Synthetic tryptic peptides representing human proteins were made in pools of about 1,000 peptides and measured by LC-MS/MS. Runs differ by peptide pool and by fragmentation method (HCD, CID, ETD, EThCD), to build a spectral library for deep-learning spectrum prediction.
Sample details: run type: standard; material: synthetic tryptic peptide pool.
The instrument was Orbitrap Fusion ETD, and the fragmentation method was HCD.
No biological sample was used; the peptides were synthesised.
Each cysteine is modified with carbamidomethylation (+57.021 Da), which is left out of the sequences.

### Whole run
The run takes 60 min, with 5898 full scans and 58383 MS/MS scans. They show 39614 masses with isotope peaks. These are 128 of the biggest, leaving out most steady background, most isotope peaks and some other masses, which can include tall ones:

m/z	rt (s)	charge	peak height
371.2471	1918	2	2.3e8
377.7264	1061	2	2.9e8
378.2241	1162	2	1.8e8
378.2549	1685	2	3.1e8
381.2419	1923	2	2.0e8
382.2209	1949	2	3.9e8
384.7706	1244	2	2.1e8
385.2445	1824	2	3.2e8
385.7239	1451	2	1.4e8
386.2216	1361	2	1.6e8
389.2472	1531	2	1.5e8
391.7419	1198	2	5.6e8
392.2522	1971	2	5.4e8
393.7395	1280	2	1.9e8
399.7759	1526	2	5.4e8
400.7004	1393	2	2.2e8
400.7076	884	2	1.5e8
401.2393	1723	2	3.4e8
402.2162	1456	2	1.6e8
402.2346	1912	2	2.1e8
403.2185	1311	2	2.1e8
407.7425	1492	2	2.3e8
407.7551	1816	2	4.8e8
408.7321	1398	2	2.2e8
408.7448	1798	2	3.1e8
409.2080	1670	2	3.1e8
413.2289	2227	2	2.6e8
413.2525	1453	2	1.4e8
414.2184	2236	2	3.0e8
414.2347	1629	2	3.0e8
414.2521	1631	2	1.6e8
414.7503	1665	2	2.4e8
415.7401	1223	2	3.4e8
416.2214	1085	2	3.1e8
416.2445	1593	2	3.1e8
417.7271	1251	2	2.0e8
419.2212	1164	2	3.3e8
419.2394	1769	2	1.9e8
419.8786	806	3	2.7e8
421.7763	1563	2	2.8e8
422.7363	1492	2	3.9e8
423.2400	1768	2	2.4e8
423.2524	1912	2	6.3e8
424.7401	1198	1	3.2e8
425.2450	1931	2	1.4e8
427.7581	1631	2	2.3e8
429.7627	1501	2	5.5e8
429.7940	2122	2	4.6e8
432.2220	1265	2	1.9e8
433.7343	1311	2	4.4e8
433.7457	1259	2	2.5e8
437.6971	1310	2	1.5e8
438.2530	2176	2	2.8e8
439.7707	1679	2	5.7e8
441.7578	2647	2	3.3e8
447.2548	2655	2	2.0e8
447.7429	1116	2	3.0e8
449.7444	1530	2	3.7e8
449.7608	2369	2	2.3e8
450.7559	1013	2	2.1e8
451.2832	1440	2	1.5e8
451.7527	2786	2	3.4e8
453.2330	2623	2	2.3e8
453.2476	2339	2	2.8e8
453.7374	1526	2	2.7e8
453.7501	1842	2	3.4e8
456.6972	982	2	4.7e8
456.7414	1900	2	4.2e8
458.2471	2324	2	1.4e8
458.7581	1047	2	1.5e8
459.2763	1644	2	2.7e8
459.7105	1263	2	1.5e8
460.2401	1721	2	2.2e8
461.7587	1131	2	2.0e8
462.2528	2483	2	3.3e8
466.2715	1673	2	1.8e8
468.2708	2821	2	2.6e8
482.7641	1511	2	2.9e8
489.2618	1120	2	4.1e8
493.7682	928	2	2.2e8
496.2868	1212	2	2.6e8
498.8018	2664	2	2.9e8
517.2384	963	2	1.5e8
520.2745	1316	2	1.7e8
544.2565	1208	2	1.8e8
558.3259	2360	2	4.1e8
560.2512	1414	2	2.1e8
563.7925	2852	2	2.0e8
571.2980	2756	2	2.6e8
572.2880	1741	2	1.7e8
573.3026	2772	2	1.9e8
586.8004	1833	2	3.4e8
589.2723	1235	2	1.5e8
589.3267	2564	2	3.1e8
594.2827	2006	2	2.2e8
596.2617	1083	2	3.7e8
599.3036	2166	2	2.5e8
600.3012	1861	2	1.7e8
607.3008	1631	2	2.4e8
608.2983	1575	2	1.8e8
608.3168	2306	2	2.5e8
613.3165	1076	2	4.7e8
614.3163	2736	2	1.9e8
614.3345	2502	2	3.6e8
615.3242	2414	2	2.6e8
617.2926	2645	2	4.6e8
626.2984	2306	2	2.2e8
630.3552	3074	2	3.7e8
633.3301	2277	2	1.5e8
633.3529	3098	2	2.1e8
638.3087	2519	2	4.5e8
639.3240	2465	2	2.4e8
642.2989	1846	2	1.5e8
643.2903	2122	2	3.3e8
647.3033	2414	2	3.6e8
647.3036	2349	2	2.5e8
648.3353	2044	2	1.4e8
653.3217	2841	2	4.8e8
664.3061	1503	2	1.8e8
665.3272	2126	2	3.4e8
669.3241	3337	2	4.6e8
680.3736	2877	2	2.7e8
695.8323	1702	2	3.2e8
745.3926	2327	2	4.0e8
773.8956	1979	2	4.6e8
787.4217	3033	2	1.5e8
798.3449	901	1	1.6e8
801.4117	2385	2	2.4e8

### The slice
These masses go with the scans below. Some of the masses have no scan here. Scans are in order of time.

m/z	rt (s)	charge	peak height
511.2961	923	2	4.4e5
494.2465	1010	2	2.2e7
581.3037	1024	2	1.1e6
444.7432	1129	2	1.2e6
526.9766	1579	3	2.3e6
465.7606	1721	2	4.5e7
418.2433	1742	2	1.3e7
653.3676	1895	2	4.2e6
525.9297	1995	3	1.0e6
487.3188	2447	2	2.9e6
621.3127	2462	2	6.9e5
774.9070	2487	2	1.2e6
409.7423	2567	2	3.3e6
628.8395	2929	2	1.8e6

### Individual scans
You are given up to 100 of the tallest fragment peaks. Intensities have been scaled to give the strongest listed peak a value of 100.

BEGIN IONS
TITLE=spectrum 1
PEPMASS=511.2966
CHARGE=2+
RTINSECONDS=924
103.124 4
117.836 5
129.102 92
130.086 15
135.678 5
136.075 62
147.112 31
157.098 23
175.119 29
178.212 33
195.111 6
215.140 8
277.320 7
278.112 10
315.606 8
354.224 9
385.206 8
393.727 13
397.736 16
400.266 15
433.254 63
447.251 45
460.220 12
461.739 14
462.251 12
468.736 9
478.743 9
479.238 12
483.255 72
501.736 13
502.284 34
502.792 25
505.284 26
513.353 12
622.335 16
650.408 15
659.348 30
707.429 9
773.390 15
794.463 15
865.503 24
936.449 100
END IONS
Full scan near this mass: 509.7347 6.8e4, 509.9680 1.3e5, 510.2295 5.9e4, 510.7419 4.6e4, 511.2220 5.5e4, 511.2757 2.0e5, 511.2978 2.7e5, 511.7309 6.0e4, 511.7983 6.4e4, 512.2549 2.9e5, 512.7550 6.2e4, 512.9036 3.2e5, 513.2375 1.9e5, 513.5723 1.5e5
What it could be:
- GVASGHLPRK: very high, 99%
Labelled peaks:
y1: 147.112
y3: 400.266
y4: 513.353
y5: 650.408
y6: 707.429
y6(2+): 354.224
y7: 794.463
y7(2+): 397.736
y8: 865.503
y8(2+): 433.254
b2: 157.098
b7: 622.335
y1-NH3: 130.086
a2: 129.102
p-NH3(2+): 502.792

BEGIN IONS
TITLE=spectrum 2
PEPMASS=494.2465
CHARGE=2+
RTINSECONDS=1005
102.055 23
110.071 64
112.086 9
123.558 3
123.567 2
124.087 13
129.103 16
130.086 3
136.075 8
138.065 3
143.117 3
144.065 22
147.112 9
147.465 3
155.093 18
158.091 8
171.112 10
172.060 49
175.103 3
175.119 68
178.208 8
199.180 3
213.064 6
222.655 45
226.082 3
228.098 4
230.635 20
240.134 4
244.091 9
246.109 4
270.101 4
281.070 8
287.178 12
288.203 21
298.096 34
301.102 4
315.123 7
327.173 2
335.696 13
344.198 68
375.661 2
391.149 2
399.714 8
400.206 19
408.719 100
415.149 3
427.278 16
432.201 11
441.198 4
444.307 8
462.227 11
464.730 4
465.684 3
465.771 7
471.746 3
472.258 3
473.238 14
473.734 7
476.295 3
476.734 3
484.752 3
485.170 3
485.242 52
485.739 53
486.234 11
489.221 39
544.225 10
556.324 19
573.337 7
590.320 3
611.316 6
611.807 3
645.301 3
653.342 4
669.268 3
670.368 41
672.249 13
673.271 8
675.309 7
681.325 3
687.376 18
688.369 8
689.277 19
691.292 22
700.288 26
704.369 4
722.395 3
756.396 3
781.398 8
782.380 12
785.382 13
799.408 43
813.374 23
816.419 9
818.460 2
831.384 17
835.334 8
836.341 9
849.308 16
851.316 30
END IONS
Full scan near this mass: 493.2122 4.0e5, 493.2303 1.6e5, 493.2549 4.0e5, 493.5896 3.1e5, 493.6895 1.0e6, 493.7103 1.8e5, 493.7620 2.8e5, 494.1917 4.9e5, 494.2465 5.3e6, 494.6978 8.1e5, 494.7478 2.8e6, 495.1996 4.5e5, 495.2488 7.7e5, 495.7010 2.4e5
What it could be:
- (ac)-EENERLR: high, 90%
Labelled peaks:
y1: 175.119
y2: 288.203
y3: 444.307
y4(2+): 287.178
y5(2+): 344.198
y6(2+): 408.719
b1: 172.060
b2: 301.102
b3: 415.149
b5: 700.288
b6: 813.374
y1-NH3: 158.091
y3-NH3: 427.278
y4-NH3: 556.324
y5-NH3: 670.368
y6-NH3: 799.408
y6-H2O(2+): 399.714
y6-NH3(2+): 400.206
a1: 144.065
a6: 785.382
p-H2O(2+): 485.242
EN-H2O internal: 226.082
EN internal: 244.091
E immonium: 102.055
R-NH3 immonium: 112.086
p-H2O(2+) isotope: 485.739

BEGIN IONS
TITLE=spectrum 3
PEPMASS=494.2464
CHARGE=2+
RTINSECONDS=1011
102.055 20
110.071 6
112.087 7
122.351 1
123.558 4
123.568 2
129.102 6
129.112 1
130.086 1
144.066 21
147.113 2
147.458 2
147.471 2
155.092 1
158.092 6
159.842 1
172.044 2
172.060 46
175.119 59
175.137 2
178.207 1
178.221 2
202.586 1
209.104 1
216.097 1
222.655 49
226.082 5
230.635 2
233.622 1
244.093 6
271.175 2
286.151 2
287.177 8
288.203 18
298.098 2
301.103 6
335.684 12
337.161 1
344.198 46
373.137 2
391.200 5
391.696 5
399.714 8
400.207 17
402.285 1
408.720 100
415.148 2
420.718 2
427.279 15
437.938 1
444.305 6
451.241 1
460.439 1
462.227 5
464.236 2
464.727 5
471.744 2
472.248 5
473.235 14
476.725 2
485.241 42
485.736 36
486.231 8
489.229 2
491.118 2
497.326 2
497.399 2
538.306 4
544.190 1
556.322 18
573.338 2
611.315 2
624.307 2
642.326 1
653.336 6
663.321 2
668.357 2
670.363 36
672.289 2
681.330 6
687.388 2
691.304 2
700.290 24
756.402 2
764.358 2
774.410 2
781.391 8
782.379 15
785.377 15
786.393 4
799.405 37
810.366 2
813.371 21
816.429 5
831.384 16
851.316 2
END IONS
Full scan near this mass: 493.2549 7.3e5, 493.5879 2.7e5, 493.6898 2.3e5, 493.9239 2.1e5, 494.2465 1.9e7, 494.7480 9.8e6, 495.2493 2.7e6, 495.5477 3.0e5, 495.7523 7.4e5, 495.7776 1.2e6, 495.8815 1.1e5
Same precursor as scan 2 and at about the same time. Shared peaks include scan 2's b5, b6, y1, y2, y3, y4(2+), y5(2+) and y6(2+).
What it could be:
- (ac)-EENERLR: high, 90%
Labelled peaks:
y1: 175.119
y2: 288.203
y3: 444.305
y4(2+): 287.177
y5: 687.388
y5(2+): 344.198
y6: 816.429
y6(2+): 408.720
b1: 172.060
b2: 301.103
b3: 415.148
b4: 544.190
b5: 700.290
b6: 813.371
y1-NH3: 158.092
y2-NH3: 271.175
y3-NH3: 427.279
y4-NH3: 556.322
y5-NH3: 670.363
y5-NH3(2+): 335.684
y6-NH3: 799.405
y6-H2O(2+): 399.714
y6-NH3(2+): 400.207
a1: 144.066
a6: 785.377
p-H2O(2+): 485.241
p-NH3(2+): 485.736
EN-CO internal: 216.097
EN-H2O internal: 226.082
EN internal: 244.093
ER internal: 286.151
ENE internal: 373.137
E immonium: 102.055
R-NH3 immonium: 112.087
R immonium: 129.112

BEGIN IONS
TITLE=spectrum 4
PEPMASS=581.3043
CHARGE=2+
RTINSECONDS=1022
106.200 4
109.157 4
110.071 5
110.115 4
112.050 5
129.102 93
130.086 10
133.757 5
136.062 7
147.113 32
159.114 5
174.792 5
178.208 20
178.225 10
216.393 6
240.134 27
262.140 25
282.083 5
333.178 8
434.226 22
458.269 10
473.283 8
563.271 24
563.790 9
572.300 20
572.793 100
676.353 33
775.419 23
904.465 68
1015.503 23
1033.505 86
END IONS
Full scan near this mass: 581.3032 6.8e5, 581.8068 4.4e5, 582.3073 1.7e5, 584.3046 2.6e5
What it could be:
- KEEVLETADK: very high, 99%
Labelled peaks:
y1: 147.113
y2: 262.140
y3: 333.178
y4: 434.226
y5: 563.271
y6: 676.353
y7: 775.419
y8: 904.465
y9: 1033.505
b9: 1015.503
y1-H2O: 129.102
y1-NH3: 130.086
b2-H2O: 240.134
p-H2O(2+): 572.300
p-NH3(2+): 572.793

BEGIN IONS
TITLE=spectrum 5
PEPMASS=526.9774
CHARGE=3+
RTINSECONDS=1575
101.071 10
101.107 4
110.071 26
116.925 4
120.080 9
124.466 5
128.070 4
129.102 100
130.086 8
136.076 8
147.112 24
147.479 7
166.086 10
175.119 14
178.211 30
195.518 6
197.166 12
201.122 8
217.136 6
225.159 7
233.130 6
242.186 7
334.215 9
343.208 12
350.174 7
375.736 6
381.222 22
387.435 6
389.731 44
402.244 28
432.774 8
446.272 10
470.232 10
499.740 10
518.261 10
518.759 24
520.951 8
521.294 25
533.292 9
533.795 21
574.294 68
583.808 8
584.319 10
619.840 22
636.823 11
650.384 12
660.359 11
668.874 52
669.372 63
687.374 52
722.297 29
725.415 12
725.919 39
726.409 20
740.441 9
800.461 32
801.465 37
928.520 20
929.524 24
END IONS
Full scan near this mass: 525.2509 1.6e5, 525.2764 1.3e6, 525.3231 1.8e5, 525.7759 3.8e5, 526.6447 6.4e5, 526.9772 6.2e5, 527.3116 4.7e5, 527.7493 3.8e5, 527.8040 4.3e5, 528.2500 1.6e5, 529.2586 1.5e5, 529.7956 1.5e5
What it could be:
- KIVATHQLLGDVQR at M+1: very high, 99%
Labelled peaks:
y1: 175.119
y3: 402.244
y5: 574.294
y6: 687.374
y7: 800.461
y8: 928.520
y9(2+): 533.292
y12(2+): 668.874
y13(2+): 725.415
b2: 242.186
b7(2+): 389.731
b8(2+): 446.272
y6-H2O: 669.372
y12-NH3(2+): 660.359
b2-NH3: 225.159
b7-NH3(2+): 381.222
a1: 101.107
Q immonium: 101.071
H immonium: 110.071
y9(2+) isotope: 533.795
y13(2+) isotope: 725.919
y7 isotope: 801.465
y8 isotope: 929.524

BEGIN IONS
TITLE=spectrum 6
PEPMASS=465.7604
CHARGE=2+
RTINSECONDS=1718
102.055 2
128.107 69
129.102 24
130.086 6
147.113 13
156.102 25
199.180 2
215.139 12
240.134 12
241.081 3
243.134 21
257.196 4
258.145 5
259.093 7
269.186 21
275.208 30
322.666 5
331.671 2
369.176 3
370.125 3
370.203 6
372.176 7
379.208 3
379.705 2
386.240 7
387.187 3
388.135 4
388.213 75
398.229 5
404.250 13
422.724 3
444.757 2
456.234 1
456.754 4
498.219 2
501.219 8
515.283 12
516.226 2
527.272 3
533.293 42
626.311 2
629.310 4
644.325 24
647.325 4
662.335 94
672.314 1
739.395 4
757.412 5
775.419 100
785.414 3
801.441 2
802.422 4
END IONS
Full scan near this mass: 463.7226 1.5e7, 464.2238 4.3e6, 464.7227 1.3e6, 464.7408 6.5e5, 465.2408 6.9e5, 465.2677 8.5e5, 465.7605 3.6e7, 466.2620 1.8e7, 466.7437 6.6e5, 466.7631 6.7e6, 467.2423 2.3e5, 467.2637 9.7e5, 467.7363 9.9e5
What it could be:
- (ac)-LLEEEKK: moderate, 80%
- (ac)-IIEEEKK: very low, 5%
The I/L forms fit the peaks equally well.
Labelled peaks, assuming the first:
y1: 147.113
y2: 275.208
y3: 404.250
y4: 533.293
y5: 662.335
y5(2+): 331.671
y6: 775.419
y6(2+): 388.213
b1: 156.102
b2: 269.186
b3: 398.229
b4: 527.272
y1-H2O: 129.102
y1-NH3: 130.086
y2-H2O: 257.196
y3-H2O: 386.240
y4-H2O: 515.283
y4-H2O(2+): 258.145
y5-H2O: 644.325
y5-H2O(2+): 322.666
y6-H2O: 757.412
y6-H2O(2+): 379.208
a1: 128.107
p-H2O(2+): 456.754
LE-CO internal: 215.139
EE-H2O internal: 241.081
LE internal: 243.134
EE internal: 259.093
EEK-H2O internal: 369.176
EEE-H2O internal: 370.125
LEE internal: 372.176
EEK internal: 387.187
EEE internal: 388.135
LEEE internal: 501.219
E immonium: 102.055

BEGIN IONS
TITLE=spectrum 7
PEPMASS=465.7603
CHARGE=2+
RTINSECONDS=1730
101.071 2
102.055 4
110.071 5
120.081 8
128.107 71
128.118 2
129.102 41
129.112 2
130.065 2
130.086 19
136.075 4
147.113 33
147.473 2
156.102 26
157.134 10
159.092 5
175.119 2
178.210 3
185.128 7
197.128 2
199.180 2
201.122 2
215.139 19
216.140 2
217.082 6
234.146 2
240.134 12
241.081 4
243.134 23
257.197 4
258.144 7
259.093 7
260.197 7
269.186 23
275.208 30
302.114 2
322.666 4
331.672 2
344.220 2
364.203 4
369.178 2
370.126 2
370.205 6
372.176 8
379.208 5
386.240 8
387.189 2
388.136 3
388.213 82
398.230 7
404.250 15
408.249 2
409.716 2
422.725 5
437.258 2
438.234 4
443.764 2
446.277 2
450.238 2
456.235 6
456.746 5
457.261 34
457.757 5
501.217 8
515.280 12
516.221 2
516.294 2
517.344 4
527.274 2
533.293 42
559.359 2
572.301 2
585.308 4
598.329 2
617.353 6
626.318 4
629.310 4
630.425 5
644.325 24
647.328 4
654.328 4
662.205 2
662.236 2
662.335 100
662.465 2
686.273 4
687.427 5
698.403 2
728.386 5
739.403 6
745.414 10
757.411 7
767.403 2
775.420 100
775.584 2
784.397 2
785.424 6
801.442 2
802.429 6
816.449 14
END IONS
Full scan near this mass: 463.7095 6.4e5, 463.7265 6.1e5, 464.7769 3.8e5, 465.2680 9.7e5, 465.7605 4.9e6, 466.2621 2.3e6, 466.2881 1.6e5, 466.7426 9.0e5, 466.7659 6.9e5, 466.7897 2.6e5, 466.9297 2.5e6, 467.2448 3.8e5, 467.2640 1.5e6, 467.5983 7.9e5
What it could be:
- (ac)-LLEEEKK: moderate, 80%
- (ac)-IIEEEKK: very low, 5%
The I/L forms fit the peaks equally well.
Labelled peaks, assuming the first:
y1: 147.113
y2: 275.208
y3: 404.250
y4: 533.293
y5: 662.335
y5(2+): 331.672
y6: 775.420
y6(2+): 388.213
b1: 156.102
b2: 269.186
b3: 398.230
b4: 527.274
y1-H2O: 129.102
y1-NH3: 130.086
y2-H2O: 257.197
y3-H2O: 386.240
y4-H2O: 515.280
y4-H2O(2+): 258.144
y5-H2O: 644.325
y5-H2O(2+): 322.666
y6-H2O: 757.411
y6-H2O(2+): 379.208
a1: 128.107
LE-CO internal: 215.139
EE-H2O internal: 241.081
LE internal: 243.134
EE internal: 259.093
EEK-H2O internal: 369.178
EEE-H2O internal: 370.126
LEE internal: 372.176
EEK internal: 387.189
EEE internal: 388.136
LEEE internal: 501.217
E immonium: 102.055
a1 isotope: 129.112

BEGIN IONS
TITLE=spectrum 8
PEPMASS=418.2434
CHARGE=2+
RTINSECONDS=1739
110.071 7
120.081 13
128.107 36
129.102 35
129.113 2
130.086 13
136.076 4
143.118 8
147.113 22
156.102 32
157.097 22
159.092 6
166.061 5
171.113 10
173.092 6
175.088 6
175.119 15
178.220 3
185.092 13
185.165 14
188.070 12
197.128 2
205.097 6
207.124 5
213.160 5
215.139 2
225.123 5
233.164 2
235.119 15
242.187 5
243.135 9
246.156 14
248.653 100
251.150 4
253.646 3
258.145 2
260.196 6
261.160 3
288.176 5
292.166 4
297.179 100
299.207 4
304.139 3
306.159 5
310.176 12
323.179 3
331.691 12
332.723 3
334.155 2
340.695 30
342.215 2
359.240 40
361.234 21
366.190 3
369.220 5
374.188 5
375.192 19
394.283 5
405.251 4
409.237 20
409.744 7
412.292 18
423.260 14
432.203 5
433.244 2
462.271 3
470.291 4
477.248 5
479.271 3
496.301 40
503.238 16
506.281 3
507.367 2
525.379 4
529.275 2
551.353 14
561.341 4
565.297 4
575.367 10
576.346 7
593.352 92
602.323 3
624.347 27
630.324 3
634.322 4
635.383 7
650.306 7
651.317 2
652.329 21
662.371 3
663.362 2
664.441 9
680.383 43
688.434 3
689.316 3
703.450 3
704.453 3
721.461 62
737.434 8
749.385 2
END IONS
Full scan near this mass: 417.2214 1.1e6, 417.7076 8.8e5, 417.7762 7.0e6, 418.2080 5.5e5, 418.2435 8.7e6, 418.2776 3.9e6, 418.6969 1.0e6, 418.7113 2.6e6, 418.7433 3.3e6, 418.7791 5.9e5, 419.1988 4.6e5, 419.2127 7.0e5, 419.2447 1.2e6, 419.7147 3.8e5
What it could be:
- (ac)-LSPHLAR: high, 85%
Labelled peaks:
y1: 175.119
y2: 246.156
y3: 359.240
y4: 496.301
y4(2+): 248.653
y5: 593.352
y5(2+): 297.179
y6: 680.383
y6(2+): 340.695
b1: 156.102
b2: 243.135
b4: 477.248
y3-NH3: 342.215
y4-NH3: 479.271
y6-H2O: 662.371
y6-NH3: 663.362
y6-H2O(2+): 331.691
b2-H2O: 225.123
a1: 128.107
a2: 215.139
p-H2O(2+): 409.237
SP-CO internal: 157.097
SP internal: 185.092
PH-CO internal: 207.124
PH internal: 235.119
HL internal: 251.150
H immonium: 110.071
R immonium: 129.113

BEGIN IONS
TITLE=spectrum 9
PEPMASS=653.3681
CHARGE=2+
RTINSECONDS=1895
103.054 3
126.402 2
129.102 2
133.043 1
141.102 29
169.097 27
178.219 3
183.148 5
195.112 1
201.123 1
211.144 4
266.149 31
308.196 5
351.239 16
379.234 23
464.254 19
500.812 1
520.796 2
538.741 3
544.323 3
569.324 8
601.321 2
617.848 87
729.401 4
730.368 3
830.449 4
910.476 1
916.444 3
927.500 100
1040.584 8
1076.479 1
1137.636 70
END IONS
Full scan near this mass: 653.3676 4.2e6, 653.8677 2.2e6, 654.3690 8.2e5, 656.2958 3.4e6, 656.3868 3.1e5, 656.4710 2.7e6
What it could be:
- APPLPTGQLAAGGR: very high, 99%
Labelled peaks:
y6: 544.323
y8: 729.401
y9: 830.449
y10: 927.500
y10(2+): 464.254
y11: 1040.584
y11(2+): 520.796
y12: 1137.636
y12(2+): 569.324
y13(2+): 617.848
b2: 169.097
b3: 266.149
b4: 379.234
y10-NH3: 910.476
a2: 141.102
a4: 351.239
PL-CO internal: 183.148
PP internal: 195.112
PL internal: 211.144
PPL internal: 308.196

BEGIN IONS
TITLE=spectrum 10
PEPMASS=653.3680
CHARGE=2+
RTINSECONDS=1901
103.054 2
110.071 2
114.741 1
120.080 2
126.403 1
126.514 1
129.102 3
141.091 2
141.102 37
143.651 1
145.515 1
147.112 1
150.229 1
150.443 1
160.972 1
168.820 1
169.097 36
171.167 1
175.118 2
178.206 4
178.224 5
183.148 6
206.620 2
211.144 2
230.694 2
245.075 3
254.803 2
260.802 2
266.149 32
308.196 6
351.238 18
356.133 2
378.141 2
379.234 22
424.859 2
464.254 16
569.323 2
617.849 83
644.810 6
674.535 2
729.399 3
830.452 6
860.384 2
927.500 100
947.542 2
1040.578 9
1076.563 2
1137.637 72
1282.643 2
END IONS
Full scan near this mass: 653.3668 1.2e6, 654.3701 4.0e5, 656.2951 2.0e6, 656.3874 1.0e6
Same precursor as scan 9 and at about the same time. Recurring here: scan 9's y8, y9, y10, y10(2+), y11, y12, y12(2+) and y13(2+).
What it could be:
- APPLPTGQLAAGGR: very high, 99%
Labelled peaks:
y1: 175.118
y8: 729.399
y9: 830.452
y10: 927.500
y10(2+): 464.254
y11: 1040.578
y12: 1137.637
y12(2+): 569.323
y13(2+): 617.849
b2: 169.097
b3: 266.149
b4: 379.234
a2: 141.102
a4: 351.238
PL-CO internal: 183.148
PL internal: 211.144
PPL internal: 308.196

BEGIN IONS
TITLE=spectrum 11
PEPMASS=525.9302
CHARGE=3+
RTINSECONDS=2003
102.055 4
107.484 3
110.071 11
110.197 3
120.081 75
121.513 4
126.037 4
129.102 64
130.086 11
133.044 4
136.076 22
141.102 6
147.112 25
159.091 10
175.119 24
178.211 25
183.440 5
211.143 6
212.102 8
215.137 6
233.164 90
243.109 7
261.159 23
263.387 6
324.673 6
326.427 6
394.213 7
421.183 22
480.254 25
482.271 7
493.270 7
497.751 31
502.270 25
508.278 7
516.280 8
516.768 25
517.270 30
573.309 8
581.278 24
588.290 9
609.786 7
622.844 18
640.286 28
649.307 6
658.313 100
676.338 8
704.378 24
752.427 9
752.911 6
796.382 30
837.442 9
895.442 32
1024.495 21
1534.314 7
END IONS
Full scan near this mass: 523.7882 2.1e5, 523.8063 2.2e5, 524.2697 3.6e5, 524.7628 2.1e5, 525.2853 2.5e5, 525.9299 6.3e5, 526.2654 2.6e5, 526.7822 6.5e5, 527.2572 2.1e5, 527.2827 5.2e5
What it could be:
- FLPGHEVGVCSFAR: very high, 99%
Labelled peaks:
y1: 175.119
y4: 480.254
y5: 640.286
y7: 796.382
y8: 895.442
y9: 1024.495
y10(2+): 581.278
y11(2+): 609.786
y12(2+): 658.313
b2: 261.159
y12-H2O(2+): 649.307
a2: 233.164
LP internal: 211.143
PGHE internal: 421.183
E immonium: 102.055
H immonium: 110.071
F immonium: 120.081
C(cam) immonium: 133.044

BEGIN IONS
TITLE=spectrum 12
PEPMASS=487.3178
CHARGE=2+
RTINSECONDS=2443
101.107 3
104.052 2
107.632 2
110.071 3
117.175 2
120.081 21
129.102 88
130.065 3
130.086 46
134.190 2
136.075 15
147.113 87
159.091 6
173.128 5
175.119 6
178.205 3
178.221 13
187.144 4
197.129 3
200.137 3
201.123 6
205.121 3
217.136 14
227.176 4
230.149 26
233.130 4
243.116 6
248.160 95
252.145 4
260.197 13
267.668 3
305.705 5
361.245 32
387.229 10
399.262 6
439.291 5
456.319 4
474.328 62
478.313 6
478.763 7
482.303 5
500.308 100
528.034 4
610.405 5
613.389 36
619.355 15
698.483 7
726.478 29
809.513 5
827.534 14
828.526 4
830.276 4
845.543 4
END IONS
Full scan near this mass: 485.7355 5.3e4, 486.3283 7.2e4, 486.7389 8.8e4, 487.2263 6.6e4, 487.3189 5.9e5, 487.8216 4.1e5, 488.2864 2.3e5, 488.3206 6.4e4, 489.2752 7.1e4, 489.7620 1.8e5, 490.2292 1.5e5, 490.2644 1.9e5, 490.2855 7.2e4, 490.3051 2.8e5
What it could be:
- VRMLLLTK: high, 85%
Labelled peaks:
y1: 147.113
y2: 248.160
y3: 361.245
y4: 474.328
b4: 500.308
b5: 613.389
b6: 726.478
y1-H2O: 129.102
y1-NH3: 130.086
y2-H2O: 230.149
y4-H2O: 456.319
b7-H2O: 809.513
p-H2O(2+): 478.313
LL internal: 227.176
K immonium: 101.107
M immonium: 104.052

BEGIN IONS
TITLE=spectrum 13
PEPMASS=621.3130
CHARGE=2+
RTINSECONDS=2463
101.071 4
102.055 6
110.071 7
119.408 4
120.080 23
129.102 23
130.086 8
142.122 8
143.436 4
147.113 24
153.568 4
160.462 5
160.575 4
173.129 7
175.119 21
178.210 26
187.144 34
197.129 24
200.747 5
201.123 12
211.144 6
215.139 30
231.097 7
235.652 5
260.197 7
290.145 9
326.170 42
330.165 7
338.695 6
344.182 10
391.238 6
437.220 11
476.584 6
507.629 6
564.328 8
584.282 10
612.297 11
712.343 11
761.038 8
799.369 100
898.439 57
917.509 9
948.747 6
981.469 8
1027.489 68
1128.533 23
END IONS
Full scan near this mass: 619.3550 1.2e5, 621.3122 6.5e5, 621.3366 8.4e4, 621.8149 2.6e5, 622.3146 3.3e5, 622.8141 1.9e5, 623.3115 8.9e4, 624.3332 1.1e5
What it could be:
- LTEVSQFFRD: very high, 99%
Labelled peaks:
y2: 290.145
y3: 437.220
y4: 584.282
y5: 712.343
y6: 799.369
y7: 898.439
y8: 1027.489
y9: 1128.533
b2: 215.139
b3: 344.182
b2-H2O: 197.129
b3-H2O: 326.170
a2: 187.144
p-H2O(2+): 612.297
TE internal: 231.097
TEV internal: 330.165
Q immonium: 101.071
E immonium: 102.055
F immonium: 120.080

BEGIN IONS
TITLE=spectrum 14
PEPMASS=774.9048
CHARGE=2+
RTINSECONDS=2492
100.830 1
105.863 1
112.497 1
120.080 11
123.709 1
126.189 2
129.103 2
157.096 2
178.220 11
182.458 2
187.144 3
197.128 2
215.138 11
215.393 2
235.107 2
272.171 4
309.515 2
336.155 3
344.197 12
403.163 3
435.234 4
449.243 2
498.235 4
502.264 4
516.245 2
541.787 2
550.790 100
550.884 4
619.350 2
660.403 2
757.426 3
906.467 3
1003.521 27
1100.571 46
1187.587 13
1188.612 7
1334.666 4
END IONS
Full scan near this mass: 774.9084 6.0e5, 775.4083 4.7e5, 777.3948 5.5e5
What it could be:
- LTFSPPGTEAIYPR: very high, 99%
Labelled peaks:
y2: 272.171
y3: 435.234
y5: 619.350
y8: 906.467
y9: 1003.521
y9(2+): 502.264
y10: 1100.571
y10(2+): 550.790
y11: 1187.587
y12: 1334.666
b2: 215.138
b4: 449.243
y10-H2O(2+): 541.787
b2-H2O: 197.128
b3-H2O: 344.197
a2: 187.144
FS internal: 235.107
TFS internal: 336.155
F immonium: 120.080

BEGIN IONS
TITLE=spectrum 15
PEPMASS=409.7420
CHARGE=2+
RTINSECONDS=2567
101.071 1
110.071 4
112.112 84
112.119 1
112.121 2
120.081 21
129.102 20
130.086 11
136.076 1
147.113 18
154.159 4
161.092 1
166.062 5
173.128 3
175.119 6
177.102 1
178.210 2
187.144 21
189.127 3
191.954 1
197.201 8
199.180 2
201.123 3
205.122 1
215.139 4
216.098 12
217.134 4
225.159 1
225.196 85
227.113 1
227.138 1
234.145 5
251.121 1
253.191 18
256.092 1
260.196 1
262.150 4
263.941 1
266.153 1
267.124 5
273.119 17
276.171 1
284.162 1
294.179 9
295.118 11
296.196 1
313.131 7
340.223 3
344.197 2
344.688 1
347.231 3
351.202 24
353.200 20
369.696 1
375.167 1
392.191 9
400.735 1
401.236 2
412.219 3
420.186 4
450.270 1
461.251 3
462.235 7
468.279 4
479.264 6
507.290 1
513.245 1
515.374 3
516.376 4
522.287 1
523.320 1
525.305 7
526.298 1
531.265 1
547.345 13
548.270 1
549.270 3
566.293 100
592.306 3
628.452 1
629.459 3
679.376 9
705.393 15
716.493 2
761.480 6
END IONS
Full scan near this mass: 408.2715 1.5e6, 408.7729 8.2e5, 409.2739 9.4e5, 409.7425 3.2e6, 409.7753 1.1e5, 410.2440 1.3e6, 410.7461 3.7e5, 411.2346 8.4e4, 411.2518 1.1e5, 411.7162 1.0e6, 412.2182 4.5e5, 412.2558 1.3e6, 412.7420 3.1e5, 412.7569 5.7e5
What it could be:
- (+26)-ILSQGFK: moderate, 80%
Labelled peaks:
y1: 147.113
y2: 294.179
y3: 351.202
y4: 479.264
y5: 566.293
y6: 679.376
b2: 253.191
b3: 340.223
b4: 468.279
b5: 525.305
y1-H2O: 129.102
y1-NH3: 130.086
y2-H2O: 276.171
y4-H2O: 461.251
y4-NH3: 462.235
y5-NH3: 549.270
b4-H2O: 450.270
b5-H2O: 507.290
a1: 112.112
a2: 225.196
p-H2O(2+): 400.735
LS-CO internal: 173.128
LS internal: 201.123
SQ internal: 216.098
SQG internal: 273.119
SQGF internal: 420.186
Q immonium: 101.071
F immonium: 120.081

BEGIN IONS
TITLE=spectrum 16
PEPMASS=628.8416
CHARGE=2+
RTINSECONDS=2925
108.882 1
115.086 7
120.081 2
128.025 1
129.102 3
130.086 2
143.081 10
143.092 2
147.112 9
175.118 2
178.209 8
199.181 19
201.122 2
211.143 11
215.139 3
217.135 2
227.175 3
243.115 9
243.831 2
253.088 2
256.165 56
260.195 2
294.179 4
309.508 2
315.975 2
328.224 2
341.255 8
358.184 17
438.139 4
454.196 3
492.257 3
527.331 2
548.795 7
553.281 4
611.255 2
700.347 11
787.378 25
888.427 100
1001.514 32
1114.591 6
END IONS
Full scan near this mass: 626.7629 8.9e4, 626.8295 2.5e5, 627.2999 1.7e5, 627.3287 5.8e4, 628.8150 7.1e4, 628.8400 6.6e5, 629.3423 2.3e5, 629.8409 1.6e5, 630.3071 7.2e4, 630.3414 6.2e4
What it could be:
- AALITSFCVFK: very high, 99%
Labelled peaks:
y1: 147.112
y2: 294.179
y4: 553.281
y5: 700.347
y6: 787.378
y7: 888.427
y8: 1001.514
y9: 1114.591
b2: 143.081
b3: 256.165
y1-H2O: 129.102
y1-NH3: 130.086
y8-H2O(2+): 492.257
y9-H2O(2+): 548.795
a2: 115.086
LI-CO internal: 199.181
IT internal: 215.139
LI internal: 227.175
LIT internal: 328.224
F immonium: 120.081

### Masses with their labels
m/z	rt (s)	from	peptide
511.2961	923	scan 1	GVASGHLPRK
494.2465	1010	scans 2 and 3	(ac)-EENERLR
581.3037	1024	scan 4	KEEVLETADK
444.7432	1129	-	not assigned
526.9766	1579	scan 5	KIVATHQLLGDVQR at M+1
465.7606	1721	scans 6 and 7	(ac)-LLEEEKK (I or L uncertain)
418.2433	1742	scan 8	(ac)-LSPHLAR
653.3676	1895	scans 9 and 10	APPLPTGQLAAGGR
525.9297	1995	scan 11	FLPGHEVGVCSFAR
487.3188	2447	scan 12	VRMLLLTK
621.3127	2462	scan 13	LTEVSQFFRD
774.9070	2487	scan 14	LTFSPPGTEAIYPR
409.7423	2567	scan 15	(+26)-ILSQGFK (uncertain)
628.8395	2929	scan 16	AALITSFCVFK